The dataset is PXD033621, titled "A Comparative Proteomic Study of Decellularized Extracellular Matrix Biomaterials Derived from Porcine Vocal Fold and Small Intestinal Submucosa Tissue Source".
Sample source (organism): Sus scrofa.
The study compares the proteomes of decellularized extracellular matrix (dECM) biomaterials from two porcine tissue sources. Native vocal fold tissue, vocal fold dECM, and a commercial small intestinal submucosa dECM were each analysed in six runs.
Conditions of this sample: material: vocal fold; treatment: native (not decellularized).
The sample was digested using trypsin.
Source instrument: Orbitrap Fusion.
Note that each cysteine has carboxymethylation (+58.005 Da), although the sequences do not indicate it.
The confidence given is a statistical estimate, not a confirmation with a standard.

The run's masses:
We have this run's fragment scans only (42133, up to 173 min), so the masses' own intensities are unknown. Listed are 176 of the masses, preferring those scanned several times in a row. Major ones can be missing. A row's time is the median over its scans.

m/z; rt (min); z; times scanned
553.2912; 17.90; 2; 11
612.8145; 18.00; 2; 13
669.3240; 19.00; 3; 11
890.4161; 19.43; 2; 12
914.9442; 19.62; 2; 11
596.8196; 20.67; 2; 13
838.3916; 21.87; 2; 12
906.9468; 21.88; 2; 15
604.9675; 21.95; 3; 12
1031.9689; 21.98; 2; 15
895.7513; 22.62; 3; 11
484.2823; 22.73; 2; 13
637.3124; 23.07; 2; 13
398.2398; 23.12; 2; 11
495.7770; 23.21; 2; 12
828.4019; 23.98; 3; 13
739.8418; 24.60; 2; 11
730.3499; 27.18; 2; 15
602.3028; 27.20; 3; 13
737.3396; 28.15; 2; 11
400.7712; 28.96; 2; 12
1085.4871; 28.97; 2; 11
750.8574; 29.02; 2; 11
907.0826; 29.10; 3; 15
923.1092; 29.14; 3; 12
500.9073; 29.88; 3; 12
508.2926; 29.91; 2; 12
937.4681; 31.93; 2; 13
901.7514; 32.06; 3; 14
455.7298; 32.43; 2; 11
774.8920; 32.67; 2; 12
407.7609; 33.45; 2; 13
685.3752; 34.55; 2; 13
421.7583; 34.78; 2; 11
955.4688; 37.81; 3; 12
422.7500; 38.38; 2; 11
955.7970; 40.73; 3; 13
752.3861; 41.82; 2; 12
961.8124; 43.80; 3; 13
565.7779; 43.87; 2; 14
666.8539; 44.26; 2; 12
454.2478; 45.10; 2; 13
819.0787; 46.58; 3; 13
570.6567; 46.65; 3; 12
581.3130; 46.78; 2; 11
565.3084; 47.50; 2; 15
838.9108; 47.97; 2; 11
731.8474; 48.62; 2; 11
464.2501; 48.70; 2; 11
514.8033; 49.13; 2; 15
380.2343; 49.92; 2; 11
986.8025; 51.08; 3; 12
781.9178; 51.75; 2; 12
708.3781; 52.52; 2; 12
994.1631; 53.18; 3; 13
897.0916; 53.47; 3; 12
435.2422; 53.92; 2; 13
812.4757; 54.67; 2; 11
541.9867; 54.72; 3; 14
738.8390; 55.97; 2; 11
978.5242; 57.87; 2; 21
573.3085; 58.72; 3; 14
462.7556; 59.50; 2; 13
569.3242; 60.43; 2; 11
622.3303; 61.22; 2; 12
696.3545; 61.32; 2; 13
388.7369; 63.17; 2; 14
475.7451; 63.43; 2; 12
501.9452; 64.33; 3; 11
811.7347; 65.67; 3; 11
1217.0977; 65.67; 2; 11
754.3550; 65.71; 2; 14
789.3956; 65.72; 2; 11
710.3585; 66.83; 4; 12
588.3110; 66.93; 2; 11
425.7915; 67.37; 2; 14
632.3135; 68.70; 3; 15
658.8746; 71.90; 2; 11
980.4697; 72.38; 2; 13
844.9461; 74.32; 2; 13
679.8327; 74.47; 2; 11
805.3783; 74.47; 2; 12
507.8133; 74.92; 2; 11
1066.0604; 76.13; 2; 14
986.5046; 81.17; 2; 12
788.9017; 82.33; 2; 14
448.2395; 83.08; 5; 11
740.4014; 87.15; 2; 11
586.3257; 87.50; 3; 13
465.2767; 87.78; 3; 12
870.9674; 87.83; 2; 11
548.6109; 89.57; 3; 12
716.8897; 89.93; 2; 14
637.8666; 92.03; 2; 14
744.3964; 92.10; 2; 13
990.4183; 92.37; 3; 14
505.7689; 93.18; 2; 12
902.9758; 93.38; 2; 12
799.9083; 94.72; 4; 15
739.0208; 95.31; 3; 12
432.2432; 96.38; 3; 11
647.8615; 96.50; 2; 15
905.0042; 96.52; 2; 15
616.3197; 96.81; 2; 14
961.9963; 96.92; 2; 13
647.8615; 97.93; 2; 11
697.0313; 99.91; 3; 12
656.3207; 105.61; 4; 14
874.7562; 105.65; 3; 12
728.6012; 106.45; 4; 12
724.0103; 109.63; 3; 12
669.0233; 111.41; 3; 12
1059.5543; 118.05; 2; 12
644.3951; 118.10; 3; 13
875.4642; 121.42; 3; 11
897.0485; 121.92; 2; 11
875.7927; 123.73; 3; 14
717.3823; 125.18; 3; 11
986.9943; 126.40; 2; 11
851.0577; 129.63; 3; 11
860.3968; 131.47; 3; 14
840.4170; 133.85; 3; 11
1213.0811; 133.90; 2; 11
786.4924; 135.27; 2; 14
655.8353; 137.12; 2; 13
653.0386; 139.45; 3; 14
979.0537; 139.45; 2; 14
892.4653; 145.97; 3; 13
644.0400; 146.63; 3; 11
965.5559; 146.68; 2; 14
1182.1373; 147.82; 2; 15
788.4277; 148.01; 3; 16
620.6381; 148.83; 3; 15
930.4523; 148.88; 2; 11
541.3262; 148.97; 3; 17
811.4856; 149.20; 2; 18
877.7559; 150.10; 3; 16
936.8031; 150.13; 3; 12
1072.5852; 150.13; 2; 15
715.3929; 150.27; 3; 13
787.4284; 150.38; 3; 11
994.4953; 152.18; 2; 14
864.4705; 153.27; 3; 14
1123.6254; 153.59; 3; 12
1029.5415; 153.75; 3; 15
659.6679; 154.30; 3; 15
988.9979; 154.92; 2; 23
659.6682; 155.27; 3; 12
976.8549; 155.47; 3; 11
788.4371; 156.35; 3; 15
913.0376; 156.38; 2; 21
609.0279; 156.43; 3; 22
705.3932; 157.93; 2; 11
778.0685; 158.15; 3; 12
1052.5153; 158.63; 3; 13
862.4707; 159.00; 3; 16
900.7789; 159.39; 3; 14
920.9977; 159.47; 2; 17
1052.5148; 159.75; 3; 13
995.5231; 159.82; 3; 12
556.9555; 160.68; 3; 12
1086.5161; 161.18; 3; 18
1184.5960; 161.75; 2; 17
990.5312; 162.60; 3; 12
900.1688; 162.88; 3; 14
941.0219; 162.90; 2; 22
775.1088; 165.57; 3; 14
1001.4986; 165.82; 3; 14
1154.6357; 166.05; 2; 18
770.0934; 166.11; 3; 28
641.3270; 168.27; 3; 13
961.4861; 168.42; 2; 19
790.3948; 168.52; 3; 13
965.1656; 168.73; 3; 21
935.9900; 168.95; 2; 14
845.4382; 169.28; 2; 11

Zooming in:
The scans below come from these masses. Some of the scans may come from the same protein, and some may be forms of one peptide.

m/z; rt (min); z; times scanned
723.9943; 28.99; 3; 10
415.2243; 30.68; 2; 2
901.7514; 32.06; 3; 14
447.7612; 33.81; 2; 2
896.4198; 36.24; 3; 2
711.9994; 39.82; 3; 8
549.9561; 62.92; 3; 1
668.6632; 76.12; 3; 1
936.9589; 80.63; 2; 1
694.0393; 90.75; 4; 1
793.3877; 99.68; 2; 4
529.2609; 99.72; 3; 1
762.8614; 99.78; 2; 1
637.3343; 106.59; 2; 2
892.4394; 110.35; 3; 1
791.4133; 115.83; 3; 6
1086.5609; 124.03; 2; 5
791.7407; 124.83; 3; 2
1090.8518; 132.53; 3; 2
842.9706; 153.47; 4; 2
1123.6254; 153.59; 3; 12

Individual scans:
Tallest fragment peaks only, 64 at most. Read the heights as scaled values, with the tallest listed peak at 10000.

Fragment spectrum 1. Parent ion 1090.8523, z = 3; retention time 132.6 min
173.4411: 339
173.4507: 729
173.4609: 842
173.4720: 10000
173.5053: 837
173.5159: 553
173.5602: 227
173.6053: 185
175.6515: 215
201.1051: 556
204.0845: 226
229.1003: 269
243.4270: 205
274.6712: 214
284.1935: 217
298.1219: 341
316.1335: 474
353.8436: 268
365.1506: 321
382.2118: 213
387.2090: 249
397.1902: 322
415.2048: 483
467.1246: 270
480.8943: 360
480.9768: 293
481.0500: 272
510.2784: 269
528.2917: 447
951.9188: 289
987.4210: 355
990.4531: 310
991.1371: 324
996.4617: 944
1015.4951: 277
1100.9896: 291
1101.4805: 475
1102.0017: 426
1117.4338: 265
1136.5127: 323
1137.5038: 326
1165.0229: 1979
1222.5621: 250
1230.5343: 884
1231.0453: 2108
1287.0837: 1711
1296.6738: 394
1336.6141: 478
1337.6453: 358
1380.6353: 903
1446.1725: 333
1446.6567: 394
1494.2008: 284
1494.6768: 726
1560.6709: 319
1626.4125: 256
Ion assignments:
m/z 365.15: y3+ +GCK
m/z 1117.43: y9+
m/z 1560.67: y13+
m/z 951.92: y16++ +NEV
m/z 987.42: y17++ +A
m/z 1100.99: y19++ +NI
m/z 1136.51: y20++ +A
m/z 1165.02: y21++ +G
m/z 1230.53: y22++ +M
m/z 1287.08: y23++ +L
m/z 1336.61: y24++ +V
m/z 1494.20: y27++ +PMS
m/z 996.46: y27+++
m/z 284.19: b3+ +LGI
m/z 1222.56: b23-H2O++
m/z 1337.65: b25-H2O++
m/z 298.12: internal PMS-H2O
m/z 316.13: internal PMS
m/z 415.20: internal PMSV
m/z 1231.05: y22++ isotope
Plausible peptides:
1. LGIPMSVLMGANIANEVADEKFCETTIGCK - 0.90
Source protein: Glycerol-3-phosphate dehydrogenase [NAD(+)] (A0A8D1GPN9)

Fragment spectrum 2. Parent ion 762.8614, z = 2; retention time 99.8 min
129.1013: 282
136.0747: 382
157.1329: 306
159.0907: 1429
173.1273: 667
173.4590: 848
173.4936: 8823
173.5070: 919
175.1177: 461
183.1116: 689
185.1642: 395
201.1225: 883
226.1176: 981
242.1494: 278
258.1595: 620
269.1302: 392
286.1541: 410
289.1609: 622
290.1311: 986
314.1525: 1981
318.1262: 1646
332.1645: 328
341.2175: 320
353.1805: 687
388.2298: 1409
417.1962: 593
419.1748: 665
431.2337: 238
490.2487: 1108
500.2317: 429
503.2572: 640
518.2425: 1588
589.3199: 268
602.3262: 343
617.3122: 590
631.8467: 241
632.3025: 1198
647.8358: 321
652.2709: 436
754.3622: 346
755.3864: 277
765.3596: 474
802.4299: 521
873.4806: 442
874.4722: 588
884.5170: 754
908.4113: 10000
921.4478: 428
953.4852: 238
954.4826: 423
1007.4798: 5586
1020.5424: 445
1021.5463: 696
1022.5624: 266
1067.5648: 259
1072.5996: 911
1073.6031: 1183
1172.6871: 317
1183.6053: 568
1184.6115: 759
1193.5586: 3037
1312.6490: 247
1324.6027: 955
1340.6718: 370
Ion assignments:
m/z 175.12: y1+ +R
m/z 289.16: y3+ +GG
m/z 388.23: y4+ +V
m/z 503.26: y5+ +D
m/z 632.30: y6+ +E
m/z 908.41: y8+ +FE
m/z 1007.48: y9+ +V
m/z 1193.56: y10+ +W
m/z 1324.60: y11+ +M
m/z 201.12: b2+ +VT
m/z 332.16: b3+ +M
m/z 518.24: b4+ +W
m/z 617.31: b5+ +V
m/z 183.11: b2-H2O+
m/z 314.15: b3-H2O+
m/z 500.23: b4-H2O+
m/z 173.13: a2+
m/z 490.25: a4+
m/z 589.32: a5+
m/z 258.16: internal WV-CO
m/z 286.15: internal WV
m/z 290.13: internal MW-CO
m/z 318.13: internal MW
m/z 417.20: internal MWV
m/z 419.17: internal TMW
m/z 159.09: imm W
Plausible peptides:
1. VTMWVFEEDVGGR - 0.99
Source protein: Glycerol-3-phosphate dehydrogenase [NAD(+)] (A0A8D1GPN9)

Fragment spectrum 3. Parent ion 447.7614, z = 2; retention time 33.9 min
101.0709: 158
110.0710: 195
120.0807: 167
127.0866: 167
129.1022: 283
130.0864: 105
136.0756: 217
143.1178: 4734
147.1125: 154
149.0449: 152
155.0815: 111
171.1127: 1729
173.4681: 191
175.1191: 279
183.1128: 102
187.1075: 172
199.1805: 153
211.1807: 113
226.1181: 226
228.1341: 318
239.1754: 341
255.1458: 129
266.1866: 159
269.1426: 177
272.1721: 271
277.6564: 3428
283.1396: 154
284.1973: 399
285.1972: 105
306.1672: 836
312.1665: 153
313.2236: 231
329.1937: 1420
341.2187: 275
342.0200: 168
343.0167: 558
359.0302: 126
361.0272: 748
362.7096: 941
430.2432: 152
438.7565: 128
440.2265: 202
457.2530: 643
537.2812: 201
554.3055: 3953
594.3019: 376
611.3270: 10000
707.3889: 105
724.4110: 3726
Ion assignments:
m/z 175.12: y1+ +R
m/z 272.17: y2+ +P
m/z 329.19: y3+ +G
m/z 457.25: y4+ +Q
m/z 554.31: y5+ +P
m/z 277.66: y5++
m/z 611.33: y6+ +G
m/z 306.17: y6++
m/z 724.41: y7+ +L
m/z 362.71: y7++
m/z 171.11: b2+ +GL
m/z 284.20: b3+ +L
m/z 341.22: b4+ +G
m/z 255.15: y2-NH3+
m/z 312.17: y3-NH3+
m/z 440.23: y4-NH3+
m/z 537.28: y5-NH3+
m/z 269.14: y5-NH3++
m/z 594.30: y6-NH3+
m/z 707.39: y7-NH3+
m/z 266.19: b3-H2O+
m/z 143.12: a2+
m/z 313.22: a4+
m/z 438.76: precursor-H2O++
m/z 127.09: internal GP-CO
m/z 155.08: internal GP
m/z 226.12: internal PQ
m/z 283.14: internal GPQ
m/z 101.07: imm Q
Plausible peptides:
1. GLLGPQGPR - 0.99
Source protein: Collagen type V alpha 2 chain (COL5A2, A0A8D0XNT6)

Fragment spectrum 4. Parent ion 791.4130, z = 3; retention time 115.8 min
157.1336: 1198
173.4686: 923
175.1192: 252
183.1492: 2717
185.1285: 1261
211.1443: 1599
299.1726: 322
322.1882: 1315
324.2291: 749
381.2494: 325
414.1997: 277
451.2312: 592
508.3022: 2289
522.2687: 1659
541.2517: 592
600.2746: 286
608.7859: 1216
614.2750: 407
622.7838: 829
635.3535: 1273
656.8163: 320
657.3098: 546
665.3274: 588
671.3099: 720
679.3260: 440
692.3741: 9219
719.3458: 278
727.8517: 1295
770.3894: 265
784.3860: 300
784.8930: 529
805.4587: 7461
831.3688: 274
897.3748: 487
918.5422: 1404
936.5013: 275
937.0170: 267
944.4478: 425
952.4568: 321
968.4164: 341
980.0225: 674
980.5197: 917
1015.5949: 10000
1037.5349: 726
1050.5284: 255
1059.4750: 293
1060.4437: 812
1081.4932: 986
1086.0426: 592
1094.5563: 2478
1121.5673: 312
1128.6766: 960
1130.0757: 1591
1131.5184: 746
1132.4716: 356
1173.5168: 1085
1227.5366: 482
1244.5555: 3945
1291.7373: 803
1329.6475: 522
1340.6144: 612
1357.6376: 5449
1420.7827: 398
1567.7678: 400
Ion assignments:
m/z 175.12: y1+ +R
m/z 322.19: y2+ +F
m/z 451.23: y3+ +E
m/z 522.27: y4+ +A
m/z 635.35: y5+ +L
m/z 692.37: y6+ +G
m/z 805.46: y7+ +L
m/z 918.54: y8+ +I
m/z 1015.59: y9+ +P
m/z 508.30: y9++
m/z 1128.68: y10+ +L
m/z 1291.74: y11+ +Y
m/z 1420.78: y12+ +E
m/z 936.50: y16++
m/z 980.02: y17++ +S
m/z 1037.53: y18++ +D
m/z 1094.56: y19++ +N
m/z 1130.08: y20++ +A
m/z 185.13: b2+ +IA
m/z 299.17: b3+ +N
m/z 414.20: b4+ +D
m/z 952.46: b9+
m/z 1081.49: b10+ +E
m/z 541.25: b10++
m/z 1244.56: b11+ +Y
m/z 622.78: b11++
m/z 1357.64: b12+ +L
m/z 679.33: b12++
m/z 727.85: b13++ +P
m/z 1567.77: b14+ +I
m/z 784.39: b14++
m/z 1086.04: y19-NH3++
m/z 1121.57: y20-NH3++
m/z 1227.54: b11-NH3+
m/z 614.28: b11-NH3++
m/z 1340.61: b12-NH3+
m/z 157.13: a2+
m/z 1329.65: a12+
m/z 183.15: internal LP-CO
m/z 211.14: internal LP
m/z 324.23: internal LPI
m/z 381.25: internal PILG
m/z 784.89: b14++ isotope
m/z 980.52: y17++ isotope
Plausible peptides:
1. IANDSSLNHEYLPILGLAEFR - 0.99
Source protein: Aspartate aminotransferase, cytoplasmic (GOT1, P00503)

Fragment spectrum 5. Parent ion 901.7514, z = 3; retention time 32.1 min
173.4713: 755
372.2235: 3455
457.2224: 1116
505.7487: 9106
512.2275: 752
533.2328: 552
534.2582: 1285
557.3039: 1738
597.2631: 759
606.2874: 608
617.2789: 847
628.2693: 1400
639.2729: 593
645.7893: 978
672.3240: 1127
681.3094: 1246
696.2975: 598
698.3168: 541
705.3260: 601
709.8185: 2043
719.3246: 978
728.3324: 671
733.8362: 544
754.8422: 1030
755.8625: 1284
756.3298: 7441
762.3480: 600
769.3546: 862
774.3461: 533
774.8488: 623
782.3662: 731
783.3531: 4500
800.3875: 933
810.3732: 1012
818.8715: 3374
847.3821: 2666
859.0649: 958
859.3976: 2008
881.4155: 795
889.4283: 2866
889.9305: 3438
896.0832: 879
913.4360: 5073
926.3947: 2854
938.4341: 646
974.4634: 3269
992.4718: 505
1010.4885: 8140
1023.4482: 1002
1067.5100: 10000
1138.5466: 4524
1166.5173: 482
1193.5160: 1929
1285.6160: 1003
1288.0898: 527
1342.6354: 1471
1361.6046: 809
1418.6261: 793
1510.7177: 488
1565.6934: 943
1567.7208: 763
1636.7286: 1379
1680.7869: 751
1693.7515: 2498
Ion assignments:
m/z 1067.51: y8+
m/z 534.26: y8++
m/z 1138.55: y9+ +A
m/z 1565.69: b14+
m/z 1636.73: b15+ +A
m/z 1285.62: y22-H2O++
m/z 896.08: precursor-NH3+++
Plausible peptides:
1. DVMVGLMYPPPSYDAHELWHAM(+15.99)K - 0.45
2. DVMVGLM(+15.99)YPPPSYDAHELWHAMK - 0.05
3. other - 0.50
Positional isomers that this scan does not fully resolve.
Source protein: Annexin A10 (A0A8D0JM90), if the peptide is right

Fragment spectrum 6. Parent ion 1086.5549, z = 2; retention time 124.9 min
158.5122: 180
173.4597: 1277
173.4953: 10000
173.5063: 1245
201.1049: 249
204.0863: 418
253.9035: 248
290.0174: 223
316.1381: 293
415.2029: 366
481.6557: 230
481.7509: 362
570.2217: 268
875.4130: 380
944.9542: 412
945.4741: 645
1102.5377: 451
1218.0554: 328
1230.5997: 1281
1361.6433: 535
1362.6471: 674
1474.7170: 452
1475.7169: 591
Ion assignments:
m/z 875.41: y8+
m/z 1102.54: y10+ +NI
m/z 1230.60: y12+ +GA
m/z 1361.64: y13+ +M
m/z 1474.72: y14+ +L
m/z 944.95: y18++
m/z 1362.65: y13+ isotope
m/z 1475.72: y14+ isotope
Plausible peptides:
1. LGIPMSVLMGANIANEVADEK - 0.90
Source protein: Glycerol-3-phosphate dehydrogenase [NAD(+)] (A0A8D1GPN9)

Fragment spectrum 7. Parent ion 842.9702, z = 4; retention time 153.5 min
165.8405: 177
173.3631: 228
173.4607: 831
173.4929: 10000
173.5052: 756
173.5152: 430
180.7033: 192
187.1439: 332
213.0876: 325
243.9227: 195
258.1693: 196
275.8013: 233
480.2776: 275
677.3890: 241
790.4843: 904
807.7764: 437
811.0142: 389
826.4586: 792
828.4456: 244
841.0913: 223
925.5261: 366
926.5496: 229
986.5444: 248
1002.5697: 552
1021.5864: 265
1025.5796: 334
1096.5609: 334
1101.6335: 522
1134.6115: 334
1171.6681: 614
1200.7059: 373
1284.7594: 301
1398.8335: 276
Ion assignments:
m/z 826.46: y7+
m/z 925.53: y8+ +V
m/z 1171.67: y10+ +FV
m/z 1284.76: y11+ +I
m/z 1134.61: y21++
m/z 790.48: b8+
m/z 1002.57: b10+ +PD
m/z 1101.63: b11+ +V
m/z 1200.71: b12+ +V
Plausible peptides:
1. LPPNVVAVPDVVQASADADILIFVVPHQFIGK - 0.90
Source protein: Glycerol-3-phosphate dehydrogenase [NAD(+)] (A0A8D1GPN9)

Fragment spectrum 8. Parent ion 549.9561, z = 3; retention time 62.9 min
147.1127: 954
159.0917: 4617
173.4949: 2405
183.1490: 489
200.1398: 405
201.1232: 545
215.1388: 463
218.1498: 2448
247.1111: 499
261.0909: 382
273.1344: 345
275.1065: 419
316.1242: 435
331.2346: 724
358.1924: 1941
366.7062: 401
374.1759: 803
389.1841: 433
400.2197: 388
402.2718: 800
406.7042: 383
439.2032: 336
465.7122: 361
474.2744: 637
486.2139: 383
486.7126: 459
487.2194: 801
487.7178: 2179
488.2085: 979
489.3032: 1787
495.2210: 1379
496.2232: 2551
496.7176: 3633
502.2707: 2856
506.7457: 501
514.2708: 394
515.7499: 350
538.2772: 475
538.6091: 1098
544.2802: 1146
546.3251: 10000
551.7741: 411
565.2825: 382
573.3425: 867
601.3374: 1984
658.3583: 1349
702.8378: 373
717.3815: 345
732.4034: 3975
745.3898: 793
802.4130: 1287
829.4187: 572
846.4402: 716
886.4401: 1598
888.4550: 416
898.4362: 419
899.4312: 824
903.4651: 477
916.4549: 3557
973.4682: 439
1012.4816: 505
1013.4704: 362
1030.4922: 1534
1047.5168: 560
Ion assignments:
m/z 147.11: y1+ +K
m/z 218.15: y2+ +A
m/z 331.23: y3+ +I
m/z 402.27: y4+ +A
m/z 489.30: y5+ +S
m/z 546.33: y6+ +G
m/z 732.40: y7+ +W
m/z 366.71: y7++
m/z 846.44: y8+ +N
m/z 903.47: y9+ +G
m/z 1047.52: y11+ +GS
m/z 389.18: b3+ +KVC
m/z 502.27: b4+ +I
m/z 601.34: b5+ +V
m/z 658.36: b6+ +G
m/z 745.39: b7+ +S
m/z 802.41: b8+ +G
m/z 916.45: b9+ +N
m/z 551.77: b10++ +W
m/z 200.14: y2-H2O+
m/z 201.12: y2-NH3+
m/z 358.19: y7-NH3++
m/z 829.42: y8-NH3+
m/z 886.44: y9-NH3+
m/z 973.47: y10-NH3+
m/z 1030.49: y11-NH3+
m/z 515.75: y11-NH3++
m/z 565.28: y12-NH3++
m/z 898.44: b9-H2O+
m/z 899.43: b9-NH3+
m/z 474.27: a4+
m/z 573.34: a5+
m/z 888.46: a9+
m/z 544.28: precursor-NH3+++
m/z 247.11: internal CI-CO
m/z 261.09: internal VC
m/z 275.11: internal CI
m/z 316.12: internal GSGN
m/z 374.18: internal VCI
m/z 159.09: imm W
Plausible peptides:
1. KVCIVGSGNWGSAIAK - 0.99
Source protein: Glycerol-3-phosphate dehydrogenase [NAD(+)] (A0A8D1GPN9)

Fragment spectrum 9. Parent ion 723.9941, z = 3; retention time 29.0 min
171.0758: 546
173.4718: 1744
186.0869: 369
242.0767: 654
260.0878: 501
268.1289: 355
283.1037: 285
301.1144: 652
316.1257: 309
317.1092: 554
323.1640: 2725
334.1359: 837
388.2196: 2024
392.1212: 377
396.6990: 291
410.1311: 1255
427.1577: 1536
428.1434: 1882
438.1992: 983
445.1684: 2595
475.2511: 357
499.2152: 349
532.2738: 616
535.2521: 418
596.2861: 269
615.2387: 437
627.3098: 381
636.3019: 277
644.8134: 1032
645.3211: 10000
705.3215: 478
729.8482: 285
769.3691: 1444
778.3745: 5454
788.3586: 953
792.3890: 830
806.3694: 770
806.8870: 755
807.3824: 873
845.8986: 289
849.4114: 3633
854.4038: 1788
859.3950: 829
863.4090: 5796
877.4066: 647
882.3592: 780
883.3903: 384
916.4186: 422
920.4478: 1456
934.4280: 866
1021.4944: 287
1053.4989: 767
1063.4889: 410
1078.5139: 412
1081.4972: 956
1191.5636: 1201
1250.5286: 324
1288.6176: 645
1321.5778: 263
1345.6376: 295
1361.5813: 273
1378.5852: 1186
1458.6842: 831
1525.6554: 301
Ion assignments: no ion series assigned
Plausible peptides: unidentified

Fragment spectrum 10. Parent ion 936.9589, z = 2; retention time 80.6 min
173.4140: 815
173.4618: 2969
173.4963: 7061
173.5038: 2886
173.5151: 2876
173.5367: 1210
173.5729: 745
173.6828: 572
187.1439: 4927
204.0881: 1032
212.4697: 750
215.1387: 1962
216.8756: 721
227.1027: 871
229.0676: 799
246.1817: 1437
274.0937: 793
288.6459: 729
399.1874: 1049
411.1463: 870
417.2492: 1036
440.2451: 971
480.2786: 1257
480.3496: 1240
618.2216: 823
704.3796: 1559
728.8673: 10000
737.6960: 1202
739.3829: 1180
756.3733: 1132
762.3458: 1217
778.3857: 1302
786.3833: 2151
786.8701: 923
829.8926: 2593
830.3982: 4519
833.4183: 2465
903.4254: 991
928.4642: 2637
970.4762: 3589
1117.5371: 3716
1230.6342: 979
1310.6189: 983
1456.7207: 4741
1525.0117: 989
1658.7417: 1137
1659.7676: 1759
Ion assignments:
m/z 246.18: y2+ +VK
m/z 417.25: y4+ +GN
m/z 704.38: y6+ +WT
m/z 833.42: y7+ +E
m/z 970.48: y8+ +H
m/z 1117.54: y9+ +F
m/z 1230.63: y10+ +L
m/z 1456.72: y12+ +PE
m/z 728.87: y12++
m/z 786.38: y13++ +D
m/z 829.89: y14++ +S
m/z 215.14: b2+ +TL
m/z 756.37: b7+
m/z 399.19: b4-H2O+
m/z 187.14: a2+
m/z 928.46: precursor-NH3++
m/z 227.10: internal PE
m/z 830.40: y14++ isotope
Plausible peptides:
1. TLSDPELFHEWTGNVK - 0.99
Source protein: Aspartate aminotransferase, cytoplasmic (GOT1, P00503)

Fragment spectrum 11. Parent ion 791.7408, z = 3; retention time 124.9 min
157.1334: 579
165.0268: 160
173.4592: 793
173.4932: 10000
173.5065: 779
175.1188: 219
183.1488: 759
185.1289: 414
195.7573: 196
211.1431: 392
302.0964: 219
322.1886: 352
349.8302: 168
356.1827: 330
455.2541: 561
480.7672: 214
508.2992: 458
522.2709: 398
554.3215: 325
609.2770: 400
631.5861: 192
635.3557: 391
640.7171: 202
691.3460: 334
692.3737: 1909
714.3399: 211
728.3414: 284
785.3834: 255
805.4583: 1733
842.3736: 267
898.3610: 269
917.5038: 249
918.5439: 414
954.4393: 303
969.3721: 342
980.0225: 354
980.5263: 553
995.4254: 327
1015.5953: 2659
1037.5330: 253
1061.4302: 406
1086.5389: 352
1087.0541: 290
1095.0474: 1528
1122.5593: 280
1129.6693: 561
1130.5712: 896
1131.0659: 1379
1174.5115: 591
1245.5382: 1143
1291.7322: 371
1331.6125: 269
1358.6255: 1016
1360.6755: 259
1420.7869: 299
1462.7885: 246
Compared with scan 4, this peptide measures about 0.98 Da heavier. The peaks in common include scan 4's y7+, y8+, y9+, y9++, y11+, y12+, y17++ and y18++. Moved by the same mass, divided by the ion's charge: scan 4's b11+ to 1245.54, b12+ to 1358.63, b13++ to 728.34, y19++ to 1095.05, y20++ to 1130.57.
Ion assignments:
m/z 175.12: y1+ +R
m/z 322.19: y2+ +F
m/z 522.27: y4+ +AE
m/z 635.36: y5+ +L
m/z 692.37: y6+ +G
m/z 805.46: y7+ +L
m/z 918.54: y8+ +I
m/z 1015.60: y9+ +P
m/z 508.30: y9++
m/z 1291.73: y11+ +YL
m/z 1420.79: y12+ +E
m/z 980.02: y17++
m/z 1037.53: y18++ +D
m/z 1095.05: y19++ +N(+0.98)
m/z 1130.57: y20++ +A
m/z 185.13: b2+ +IA
m/z 1245.54: b11+
m/z 1358.63: b12+ +L
m/z 728.34: b13++ +P
m/z 1086.54: y19-NH3++
m/z 157.13: a2+
m/z 183.15: internal LP-CO
m/z 211.14: internal LP
m/z 302.10: internal AN(+0.98)D
m/z 980.53: y17++ isotope
m/z 1131.07: y20++ isotope
Plausible peptides:
1. IAN(+0.98)DSSLNHEYLPILGLAEFR - 0.90
2. IANDSSLN(+0.98)HEYLPILGLAEFR - 0.05
Positional isomers that this scan does not fully resolve.
Source protein: Aspartate aminotransferase, cytoplasmic (GOT1, P00503)

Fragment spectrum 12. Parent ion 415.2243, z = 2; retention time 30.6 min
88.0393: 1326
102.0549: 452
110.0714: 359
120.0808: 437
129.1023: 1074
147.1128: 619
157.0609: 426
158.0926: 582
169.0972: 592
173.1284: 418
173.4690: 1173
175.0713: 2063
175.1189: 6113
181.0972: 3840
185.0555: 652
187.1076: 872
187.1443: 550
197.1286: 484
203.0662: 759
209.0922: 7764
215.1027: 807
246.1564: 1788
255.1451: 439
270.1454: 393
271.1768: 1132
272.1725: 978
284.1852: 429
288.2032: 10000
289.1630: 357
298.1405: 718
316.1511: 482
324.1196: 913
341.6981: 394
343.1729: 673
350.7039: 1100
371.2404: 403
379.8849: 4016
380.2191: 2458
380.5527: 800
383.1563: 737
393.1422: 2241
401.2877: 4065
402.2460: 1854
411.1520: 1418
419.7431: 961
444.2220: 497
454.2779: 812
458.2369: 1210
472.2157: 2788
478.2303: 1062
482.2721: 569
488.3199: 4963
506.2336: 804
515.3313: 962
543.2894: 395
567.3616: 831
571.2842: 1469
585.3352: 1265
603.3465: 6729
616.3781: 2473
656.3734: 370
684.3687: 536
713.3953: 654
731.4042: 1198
Ion assignments:
m/z 175.12: y1+ +R
m/z 288.20: y2+ +L
m/z 401.29: y3+ +I
m/z 488.32: y4+ +S
m/z 603.35: y5+ +D
m/z 350.70: y6++ +P
m/z 158.09: y1-NH3+
m/z 271.18: y2-NH3+
m/z 585.34: y5-H2O+
m/z 341.70: y6-H2O++
m/z 209.09: b2-H2O+
m/z 324.12: b3-H2O+
m/z 411.15: b4-H2O+
m/z 102.05: a1+
m/z 175.07: internal DS-CO
m/z 185.06: internal DS-H2O
m/z 203.07: internal DS
m/z 298.14: internal DSI-H2O
m/z 316.15: internal DSI
m/z 88.04: imm D
Plausible peptides:
1. EPDSILR - 0.98
Source protein: Aspartate aminotransferase, cytoplasmic (GOT1, P00503)

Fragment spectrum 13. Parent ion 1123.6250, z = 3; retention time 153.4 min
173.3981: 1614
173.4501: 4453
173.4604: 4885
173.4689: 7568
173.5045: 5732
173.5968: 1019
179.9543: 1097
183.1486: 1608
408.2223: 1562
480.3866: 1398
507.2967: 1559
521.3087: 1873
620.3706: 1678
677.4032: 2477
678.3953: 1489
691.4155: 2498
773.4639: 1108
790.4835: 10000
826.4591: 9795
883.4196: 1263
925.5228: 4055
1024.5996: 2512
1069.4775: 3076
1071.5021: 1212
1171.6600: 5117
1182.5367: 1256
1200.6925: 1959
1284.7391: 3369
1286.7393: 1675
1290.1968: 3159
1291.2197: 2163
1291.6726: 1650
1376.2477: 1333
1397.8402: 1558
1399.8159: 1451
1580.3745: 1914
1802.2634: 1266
The same neutral mass as scan 7, at another charge and at about the same time. Recurring here: that scan's b8+, b12+, y7+, y8+, y10+ and y11+.
Ion assignments:
m/z 826.46: y7+
m/z 925.52: y8+ +V
m/z 1024.60: y9+ +V
m/z 1171.66: y10+ +F
m/z 1284.74: y11+ +I
m/z 1397.84: y12+ +L
m/z 1290.20: y24++
m/z 521.31: b5+
m/z 620.37: b6+ +V
m/z 691.42: b7+ +A
m/z 790.48: b8+ +V
m/z 1200.69: b12+
m/z 1399.82: b14+ +QA
m/z 773.46: b8-NH3+
m/z 183.15: a2+
m/z 408.22: internal PPNV
m/z 507.30: internal PPNVV
Plausible peptides:
1. LPPNVVAVPDVVQASADADILIFVVPHQFIGK - 0.90
Source protein: Glycerol-3-phosphate dehydrogenase [NAD(+)] (A0A8D1GPN9)

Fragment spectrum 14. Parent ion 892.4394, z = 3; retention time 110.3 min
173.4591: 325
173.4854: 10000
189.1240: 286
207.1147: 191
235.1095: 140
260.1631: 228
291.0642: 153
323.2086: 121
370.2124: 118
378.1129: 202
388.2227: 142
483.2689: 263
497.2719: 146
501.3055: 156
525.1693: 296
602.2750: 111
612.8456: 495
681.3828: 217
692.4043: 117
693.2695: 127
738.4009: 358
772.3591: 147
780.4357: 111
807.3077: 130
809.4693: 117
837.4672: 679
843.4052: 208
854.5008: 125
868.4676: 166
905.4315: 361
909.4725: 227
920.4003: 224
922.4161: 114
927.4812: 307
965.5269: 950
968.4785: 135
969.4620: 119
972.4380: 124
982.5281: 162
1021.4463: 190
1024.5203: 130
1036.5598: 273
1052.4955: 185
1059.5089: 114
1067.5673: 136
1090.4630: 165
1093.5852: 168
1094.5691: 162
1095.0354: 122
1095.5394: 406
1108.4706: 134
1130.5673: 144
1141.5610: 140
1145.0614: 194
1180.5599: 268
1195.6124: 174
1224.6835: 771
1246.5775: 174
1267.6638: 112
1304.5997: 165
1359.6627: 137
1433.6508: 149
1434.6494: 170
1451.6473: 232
Ion assignments:
m/z 189.12: y2+ +GL
m/z 260.16: y3+ +A
m/z 388.22: y4+ +Q
m/z 1224.68: y13+
m/z 612.85: y13++
m/z 235.11: b2+ +FS
m/z 525.17: b4+ +CE
m/z 807.31: b8+
m/z 1021.45: b10+ +LT
m/z 1108.47: b11+ +S
m/z 1451.65: b14+ +LTE
m/z 370.21: y4-H2O+
m/z 1067.57: y23-NH3++
m/z 378.11: b3-H2O+
m/z 1090.46: b11-H2O+
m/z 1304.60: b13-H2O+
m/z 207.11: a2+
Plausible peptides:
1. FSCEPAGGLTSLTEPPKGPGFGVQAGL - 0.90
Source protein: NADH dehydrogenase [ubiquinone] flavoprotein 2, mitochondrial (NDUFV2, A0A287BG40)

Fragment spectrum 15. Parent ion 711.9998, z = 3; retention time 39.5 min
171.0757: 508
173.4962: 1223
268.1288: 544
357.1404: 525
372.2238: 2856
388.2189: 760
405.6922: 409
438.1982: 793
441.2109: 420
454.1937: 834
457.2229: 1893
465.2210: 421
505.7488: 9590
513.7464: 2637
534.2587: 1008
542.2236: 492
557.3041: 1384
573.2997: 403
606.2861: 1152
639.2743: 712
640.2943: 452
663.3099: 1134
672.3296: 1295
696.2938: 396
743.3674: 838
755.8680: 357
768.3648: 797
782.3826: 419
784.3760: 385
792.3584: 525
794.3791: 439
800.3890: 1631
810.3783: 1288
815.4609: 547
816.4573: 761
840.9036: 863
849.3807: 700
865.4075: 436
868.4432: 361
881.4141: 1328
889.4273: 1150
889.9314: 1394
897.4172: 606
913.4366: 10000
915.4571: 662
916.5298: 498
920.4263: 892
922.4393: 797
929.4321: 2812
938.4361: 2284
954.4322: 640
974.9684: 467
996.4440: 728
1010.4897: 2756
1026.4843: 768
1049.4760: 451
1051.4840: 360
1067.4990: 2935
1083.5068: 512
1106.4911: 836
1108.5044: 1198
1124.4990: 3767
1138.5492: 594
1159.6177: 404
Ion assignments: no ion series assigned
Plausible peptides: no confident match

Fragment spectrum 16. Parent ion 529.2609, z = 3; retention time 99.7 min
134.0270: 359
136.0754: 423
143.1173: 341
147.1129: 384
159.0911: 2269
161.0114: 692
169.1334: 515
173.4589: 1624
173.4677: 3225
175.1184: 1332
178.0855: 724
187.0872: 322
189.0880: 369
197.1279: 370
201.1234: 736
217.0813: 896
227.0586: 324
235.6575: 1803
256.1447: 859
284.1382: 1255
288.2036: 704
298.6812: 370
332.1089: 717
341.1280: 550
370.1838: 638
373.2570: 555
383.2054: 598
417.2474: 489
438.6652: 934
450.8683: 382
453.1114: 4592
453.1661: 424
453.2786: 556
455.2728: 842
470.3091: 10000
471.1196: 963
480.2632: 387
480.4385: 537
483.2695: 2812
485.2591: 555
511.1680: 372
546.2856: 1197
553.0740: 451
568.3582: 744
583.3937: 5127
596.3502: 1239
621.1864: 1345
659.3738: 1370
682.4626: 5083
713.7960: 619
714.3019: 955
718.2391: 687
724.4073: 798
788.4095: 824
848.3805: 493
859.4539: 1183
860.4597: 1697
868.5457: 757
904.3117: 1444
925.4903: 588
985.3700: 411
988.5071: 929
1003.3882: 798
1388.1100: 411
Ion assignments:
m/z 175.12: y1+ +R
m/z 373.26: y3+ +VV
m/z 470.31: y4+ +P
m/z 235.66: y4++
m/z 583.39: y5+ +L
m/z 682.46: y6+ +V
m/z 868.55: y7+ +W
m/z 217.08: b2+ +TD
m/z 332.11: b3+ +D
m/z 621.19: b5+ +CQ
m/z 718.24: b6+ +P
m/z 904.31: b7+ +W
m/z 1003.39: b8+ +V
m/z 453.28: y4-NH3+
m/z 985.37: b8-H2O+
m/z 189.09: a2+
m/z 169.13: internal PV-CO
m/z 197.13: internal PV
m/z 256.14: internal PW-CO
m/z 284.14: internal PW
m/z 383.21: internal PWV
m/z 159.09: imm W
Plausible peptides:
1. TDDCQPWVLPVVR - 0.99
Source protein: Aspartate aminotransferase, cytoplasmic (GOT1, P00503)

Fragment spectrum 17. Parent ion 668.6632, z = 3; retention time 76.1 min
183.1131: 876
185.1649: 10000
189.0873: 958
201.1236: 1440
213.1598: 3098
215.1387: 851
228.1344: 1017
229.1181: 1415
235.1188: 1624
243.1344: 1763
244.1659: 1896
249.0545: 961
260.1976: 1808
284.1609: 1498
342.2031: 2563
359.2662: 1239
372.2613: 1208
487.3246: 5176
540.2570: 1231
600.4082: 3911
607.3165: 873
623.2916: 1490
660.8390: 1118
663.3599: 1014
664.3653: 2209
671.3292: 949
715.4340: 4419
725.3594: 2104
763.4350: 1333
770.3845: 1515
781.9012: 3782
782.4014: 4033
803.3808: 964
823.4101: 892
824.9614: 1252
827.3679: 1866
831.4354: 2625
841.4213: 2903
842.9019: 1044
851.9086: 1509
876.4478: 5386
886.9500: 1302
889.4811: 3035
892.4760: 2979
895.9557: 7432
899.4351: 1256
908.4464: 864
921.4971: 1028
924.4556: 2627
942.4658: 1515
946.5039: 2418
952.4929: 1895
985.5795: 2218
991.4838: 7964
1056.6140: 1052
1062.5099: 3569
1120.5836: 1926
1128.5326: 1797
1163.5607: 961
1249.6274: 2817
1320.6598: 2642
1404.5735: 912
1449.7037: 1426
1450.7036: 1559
Ion assignments:
m/z 260.20: y2+ +LK
m/z 359.27: y3+ +V
m/z 487.32: y5+ +GA
m/z 244.17: y5++
m/z 600.41: y6+ +L
m/z 715.43: y7+ +D
m/z 876.45: y8+ +C
m/z 991.48: y9+ +D
m/z 1062.51: y10+ +A
m/z 1163.56: y11+ +T
m/z 803.38: y15++
m/z 851.91: y16++ +P
m/z 908.45: y17++ +I
m/z 189.09: b2+ +ST
m/z 607.32: b6+
m/z 770.38: b7+ +Y
m/z 841.42: b8+ +A
m/z 942.47: b9+ +T
m/z 1128.53: b11+ +AD
m/z 1404.57: b13+ +CD
m/z 1450.70: y14-H2O+
m/z 842.90: y16-H2O++
m/z 284.16: b3-H2O+
m/z 823.41: b8-H2O+
m/z 924.46: b9-H2O+
m/z 185.16: internal VL-CO
m/z 201.12: internal DL-CO
m/z 213.16: internal VL
m/z 215.14: internal TI
m/z 228.13: internal GAV
m/z 229.12: internal DL
m/z 235.12: internal PH
m/z 540.26: internal PHAYA
Plausible peptides:
1. STIPHAYATADCDLGAVLK - 0.99
Source protein: Dihydrolipoamide acetyltransferase component of pyruvate dehydrogenase complex (A0A8D1H897)

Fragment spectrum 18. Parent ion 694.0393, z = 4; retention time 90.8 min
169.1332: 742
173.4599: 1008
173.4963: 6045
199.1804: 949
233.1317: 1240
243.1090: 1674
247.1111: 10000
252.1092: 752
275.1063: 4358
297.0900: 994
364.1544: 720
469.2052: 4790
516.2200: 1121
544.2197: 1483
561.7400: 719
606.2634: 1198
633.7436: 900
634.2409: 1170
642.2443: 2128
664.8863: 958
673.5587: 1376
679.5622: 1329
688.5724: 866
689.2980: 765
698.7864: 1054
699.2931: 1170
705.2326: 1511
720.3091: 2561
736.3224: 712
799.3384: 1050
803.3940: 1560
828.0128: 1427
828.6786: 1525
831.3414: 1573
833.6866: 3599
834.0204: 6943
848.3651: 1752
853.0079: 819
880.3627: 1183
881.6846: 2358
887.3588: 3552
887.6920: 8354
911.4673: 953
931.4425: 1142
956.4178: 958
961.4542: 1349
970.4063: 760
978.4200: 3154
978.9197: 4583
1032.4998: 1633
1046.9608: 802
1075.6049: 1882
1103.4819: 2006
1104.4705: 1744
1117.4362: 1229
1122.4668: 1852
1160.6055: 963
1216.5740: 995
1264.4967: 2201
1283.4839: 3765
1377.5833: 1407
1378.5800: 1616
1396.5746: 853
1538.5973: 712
Ion assignments:
m/z 243.11: y2+ +HS
m/z 469.21: y4+ +PE
m/z 606.26: y5+ +H
m/z 720.31: y6+ +N
m/z 848.37: y7+ +Q
m/z 961.45: y8+ +L
m/z 1122.47: y9+ +C
m/z 561.74: y9++
m/z 1283.48: y10+ +C
m/z 642.24: y10++
m/z 1396.57: y11+ +I
m/z 698.79: y11++
m/z 880.36: y14++ +SEF
m/z 978.42: y16++ +PV
m/z 1046.96: y17++ +H
m/z 736.32: y18+++ +N
m/z 833.69: y20+++ +YE
m/z 887.36: y21+++ +C
m/z 275.11: b2+ +IC
m/z 1377.58: b11+
m/z 689.30: b11++
m/z 831.34: y7-NH3+
m/z 1104.47: y9-H2O+
m/z 247.11: a2+
m/z 252.11: internal NH
m/z 364.15: internal SEF
m/z 544.22: internal YENH
m/z 699.29: y11++ isotope
m/z 834.02: y20+++ isotope
m/z 887.69: y21+++ isotope
m/z 978.92: y16++ isotope
m/z 1378.58: b11+ isotope
Plausible peptides:
1. ICYENHPVSEFICCLQNHPEHS - 0.99
Source protein: Glycerol-3-phosphate dehydrogenase [NAD(+)] (A0A8D1GPN9)

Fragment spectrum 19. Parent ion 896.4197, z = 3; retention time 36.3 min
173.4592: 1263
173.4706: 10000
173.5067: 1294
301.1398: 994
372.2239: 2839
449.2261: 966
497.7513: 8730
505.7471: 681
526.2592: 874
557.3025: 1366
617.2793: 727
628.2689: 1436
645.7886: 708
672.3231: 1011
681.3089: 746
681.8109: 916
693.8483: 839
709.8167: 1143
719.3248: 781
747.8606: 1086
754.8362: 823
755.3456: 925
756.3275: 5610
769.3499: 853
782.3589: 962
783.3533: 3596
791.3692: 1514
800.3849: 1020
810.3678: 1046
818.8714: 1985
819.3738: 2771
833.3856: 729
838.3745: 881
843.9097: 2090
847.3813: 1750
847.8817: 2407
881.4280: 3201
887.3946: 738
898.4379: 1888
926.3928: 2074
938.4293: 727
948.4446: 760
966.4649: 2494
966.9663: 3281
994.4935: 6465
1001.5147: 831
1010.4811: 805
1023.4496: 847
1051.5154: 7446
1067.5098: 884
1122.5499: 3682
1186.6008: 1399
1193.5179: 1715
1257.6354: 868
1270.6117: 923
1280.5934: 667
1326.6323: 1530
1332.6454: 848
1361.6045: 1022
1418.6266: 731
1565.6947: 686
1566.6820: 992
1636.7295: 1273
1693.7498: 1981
Ion assignments:
m/z 672.32: y5+
m/z 1051.52: y8+ +HEL
m/z 526.26: y8++
m/z 1122.55: y9+ +A
m/z 1565.69: b14+
m/z 1636.73: b15+ +A
m/z 887.39: b16++ +H
Plausible peptides:
1. DVMVGLMYPPPSYDAHELWHAMK - 0.60
2. other - 0.40
Source protein: Annexin A10 (A0A8D0JM90), if the peptide is right

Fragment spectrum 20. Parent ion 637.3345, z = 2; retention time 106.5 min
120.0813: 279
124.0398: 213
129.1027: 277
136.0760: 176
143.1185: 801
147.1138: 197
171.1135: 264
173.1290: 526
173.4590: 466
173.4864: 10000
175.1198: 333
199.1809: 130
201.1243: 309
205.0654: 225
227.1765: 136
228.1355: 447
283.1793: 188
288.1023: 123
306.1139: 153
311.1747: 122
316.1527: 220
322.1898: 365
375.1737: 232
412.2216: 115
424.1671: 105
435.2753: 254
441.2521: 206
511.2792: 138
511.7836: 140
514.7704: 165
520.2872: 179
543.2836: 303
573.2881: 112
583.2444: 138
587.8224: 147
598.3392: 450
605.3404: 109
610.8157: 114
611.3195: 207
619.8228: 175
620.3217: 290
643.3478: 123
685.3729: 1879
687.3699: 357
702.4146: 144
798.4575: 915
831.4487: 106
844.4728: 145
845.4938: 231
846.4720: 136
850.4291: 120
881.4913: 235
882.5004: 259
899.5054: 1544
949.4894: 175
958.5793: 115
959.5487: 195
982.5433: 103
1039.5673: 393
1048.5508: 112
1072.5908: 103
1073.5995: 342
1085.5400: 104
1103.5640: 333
Ion assignments:
m/z 175.12: y1+ +R
m/z 322.19: y2+ +F
m/z 435.28: y3+ +L
m/z 598.34: y4+ +Y
m/z 685.37: y5+ +S
m/z 798.46: y6+ +L
m/z 899.51: y7+ +T
m/z 1103.56: y9+ +GM(+15.99)
m/z 171.11: b2+ +GL
m/z 228.14: b3+ +G
m/z 375.17: b4+ +M(+15.99)
m/z 881.49: y7-H2O+
m/z 441.25: y7-H2O++
m/z 982.54: y8-CH4SO+
m/z 514.77: y8-H2O++
m/z 1039.57: y9-CH4SO+
m/z 543.28: y9-H2O++
m/z 311.17: b4-CH4SO+
m/z 412.22: b5-CH4SO+
m/z 143.12: a2+
m/z 605.34: precursor-CH4SO++
m/z 288.10: internal GM(+15.99)T-H2O
m/z 306.11: internal GM(+15.99)T
m/z 120.08: imm F
m/z 136.08: imm Y
m/z 882.50: y7-H2O+ isotope
Plausible peptides:
1. GLGM(+15.99)TLSYLFR - 0.99
Source protein: NADH dehydrogenase [ubiquinone] iron-sulfur protein 8, mitochondrial (NDUFS8, A0A4X1SVK9)

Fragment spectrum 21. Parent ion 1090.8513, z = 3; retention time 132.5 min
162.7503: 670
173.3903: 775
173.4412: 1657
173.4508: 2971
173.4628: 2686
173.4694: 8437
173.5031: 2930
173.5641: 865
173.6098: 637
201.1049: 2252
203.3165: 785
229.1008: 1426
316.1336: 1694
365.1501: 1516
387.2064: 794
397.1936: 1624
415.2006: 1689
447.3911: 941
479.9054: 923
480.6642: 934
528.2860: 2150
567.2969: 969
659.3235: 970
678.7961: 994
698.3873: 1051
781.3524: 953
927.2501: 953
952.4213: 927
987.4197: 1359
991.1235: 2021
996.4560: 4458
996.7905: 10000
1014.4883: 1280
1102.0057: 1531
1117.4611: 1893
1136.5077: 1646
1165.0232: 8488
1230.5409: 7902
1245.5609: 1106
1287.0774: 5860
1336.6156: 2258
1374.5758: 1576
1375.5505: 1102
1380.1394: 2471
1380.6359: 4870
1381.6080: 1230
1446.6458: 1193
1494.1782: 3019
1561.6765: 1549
The same precursor as scan 1 and at about the same time. Recurring here: that scan's y17++, y20++, y21++, y22++, y23++, y24++, y27++ and y27+++.
Ion assignments:
m/z 365.15: y3+ +GCK
m/z 1117.46: y9+
m/z 1245.56: y10+ +K
m/z 1374.58: y11+ +E
m/z 987.42: y17++
m/z 1136.51: y20++ +ANI
m/z 1165.02: y21++ +G
m/z 1230.54: y22++ +M
m/z 1287.08: y23++ +L
m/z 1336.62: y24++ +V
m/z 1380.14: y25++ +S
m/z 1494.18: y27++ +PM
m/z 996.46: y27+++
m/z 698.39: b7+
m/z 678.80: y11-H2O++
m/z 316.13: internal PMS
m/z 415.20: internal PMSV
m/z 528.29: internal PMSVL
m/z 659.32: internal PMSVLM
m/z 996.79: y27+++ isotope
m/z 1380.64: y25++ isotope
Plausible peptides:
1. LGIPMSVLMGANIANEVADEKFCETTIGCK - 0.90
Source protein: Glycerol-3-phosphate dehydrogenase [NAD(+)] (A0A8D1GPN9)

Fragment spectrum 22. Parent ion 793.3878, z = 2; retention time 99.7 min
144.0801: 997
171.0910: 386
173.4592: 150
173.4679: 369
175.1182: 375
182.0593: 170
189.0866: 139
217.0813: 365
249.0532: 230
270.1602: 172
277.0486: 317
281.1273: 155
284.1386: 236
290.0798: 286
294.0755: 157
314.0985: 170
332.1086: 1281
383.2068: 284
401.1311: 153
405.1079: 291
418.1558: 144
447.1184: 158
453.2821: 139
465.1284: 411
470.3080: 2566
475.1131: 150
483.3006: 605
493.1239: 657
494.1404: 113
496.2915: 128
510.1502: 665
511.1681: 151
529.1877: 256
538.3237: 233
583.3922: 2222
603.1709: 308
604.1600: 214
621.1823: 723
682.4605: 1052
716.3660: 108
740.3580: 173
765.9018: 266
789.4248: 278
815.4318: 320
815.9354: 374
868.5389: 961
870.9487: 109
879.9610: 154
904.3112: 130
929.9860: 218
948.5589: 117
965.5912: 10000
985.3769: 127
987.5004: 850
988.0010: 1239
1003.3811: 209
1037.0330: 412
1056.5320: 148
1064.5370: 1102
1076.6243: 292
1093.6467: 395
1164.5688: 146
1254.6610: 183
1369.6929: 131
The same neutral mass as scan 16, at another charge and at about the same time. Recurring here: that scan's b5+, b7+, b8+, y1+, y4+, y5+, y6+ and y7+.
Ion assignments:
m/z 175.12: y1+ +R
m/z 470.31: y4+ +PVV
m/z 583.39: y5+ +L
m/z 682.46: y6+ +V
m/z 868.54: y7+ +W
m/z 965.59: y8+ +P
m/z 483.30: y8++
m/z 1093.65: y9+ +Q
m/z 1254.66: y10+ +C
m/z 1369.69: y11+ +D
m/z 217.08: b2+ +TD
m/z 332.11: b3+ +D
m/z 493.12: b4+ +C
m/z 621.18: b5+ +Q
m/z 904.31: b7+ +PW
m/z 1003.38: b8+ +V
m/z 453.28: y4-NH3+
m/z 948.56: y8-NH3+
m/z 1076.62: y9-NH3+
m/z 314.10: b3-H2O+
m/z 475.11: b4-H2O+
m/z 603.17: b5-H2O+
m/z 604.16: b5-NH3+
m/z 985.38: b8-H2O+
m/z 189.09: a2+
m/z 465.13: a4+
m/z 249.05: internal DC-CO
m/z 277.05: internal DC
m/z 284.14: internal PW
m/z 290.08: internal CQ
m/z 383.21: internal PWV
m/z 405.11: internal DCQ
m/z 496.29: internal PWVL
Plausible peptides:
1. TDDCQPWVLPVVR - 0.99
Source protein: Aspartate aminotransferase, cytoplasmic (GOT1, P00503)

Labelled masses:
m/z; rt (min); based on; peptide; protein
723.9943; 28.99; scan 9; unlabelled; -
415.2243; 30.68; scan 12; EPDSILR; GOT1
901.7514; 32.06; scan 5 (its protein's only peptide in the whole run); DVMVGLMYPPPSYDAHELWHAM(+15.99)K (only a guess); Annexin A10 (A0A8D0JM90), if the peptide is right (rests on one peptide)
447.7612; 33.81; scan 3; GLLGPQGPR; COL5A2
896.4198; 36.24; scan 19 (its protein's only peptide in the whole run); DVMVGLMYPPPSYDAHELWHAMK (uncertain); Annexin A10 (A0A8D0JM90), if the peptide is right (rests on one peptide)
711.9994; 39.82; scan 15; unlabelled; -
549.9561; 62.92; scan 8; KVCIVGSGNWGSAIAK; Glycerol-3-phosphate dehydrogenase [NAD(+)] (A0A8D1GPN9)
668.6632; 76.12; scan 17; STIPHAYATADCDLGAVLK; Dihydrolipoamide acetyltransferase component of pyruvate dehydrogenase complex (A0A8D1H897)
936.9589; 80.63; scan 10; TLSDPELFHEWTGNVK; GOT1
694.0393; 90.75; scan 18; ICYENHPVSEFICCLQNHPEHS; Glycerol-3-phosphate dehydrogenase [NAD(+)] (A0A8D1GPN9)
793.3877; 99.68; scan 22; TDDCQPWVLPVVR; GOT1
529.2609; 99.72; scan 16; TDDCQPWVLPVVR; GOT1
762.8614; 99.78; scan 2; VTMWVFEEDVGGR; Glycerol-3-phosphate dehydrogenase [NAD(+)] (A0A8D1GPN9)
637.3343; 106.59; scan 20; GLGM(+15.99)TLSYLFR; NDUFS8
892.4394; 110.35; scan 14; FSCEPAGGLTSLTEPPKGPGFGVQAGL; NDUFV2
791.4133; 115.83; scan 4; IANDSSLNHEYLPILGLAEFR; GOT1
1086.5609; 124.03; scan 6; LGIPMSVLMGANIANEVADEK; Glycerol-3-phosphate dehydrogenase [NAD(+)] (A0A8D1GPN9)
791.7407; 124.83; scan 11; IAN(+0.98)DSSLNHEYLPILGLAEFR (site uncertain); GOT1
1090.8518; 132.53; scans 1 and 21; LGIPMSVLMGANIANEVADEKFCETTIGCK; Glycerol-3-phosphate dehydrogenase [NAD(+)] (A0A8D1GPN9)
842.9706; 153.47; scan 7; LPPNVVAVPDVVQASADADILIFVVPHQFIGK; Glycerol-3-phosphate dehydrogenase [NAD(+)] (A0A8D1GPN9)
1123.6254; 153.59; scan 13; LPPNVVAVPDVVQASADADILIFVVPHQFIGK; Glycerol-3-phosphate dehydrogenase [NAD(+)] (A0A8D1GPN9)

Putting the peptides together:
- Scans 1, 2, 6, 7, 8, 13, 18 and 21: 6 peptides of Glycerol-3-phosphate dehydrogenase [NAD(+)] (A0A8D1GPN9). These scans cover residues 5-20, 36-48, 69-100, 140-169 and 328-349 of its 349 residues.
- Scans 4, 10, 11, 12, 16 and 22: 4 peptides of Aspartate aminotransferase, cytoplasmic (GOT1, P00503). These scans cover residues 43-55, 61-81, 277-283 and 310-325 of its 413 residues.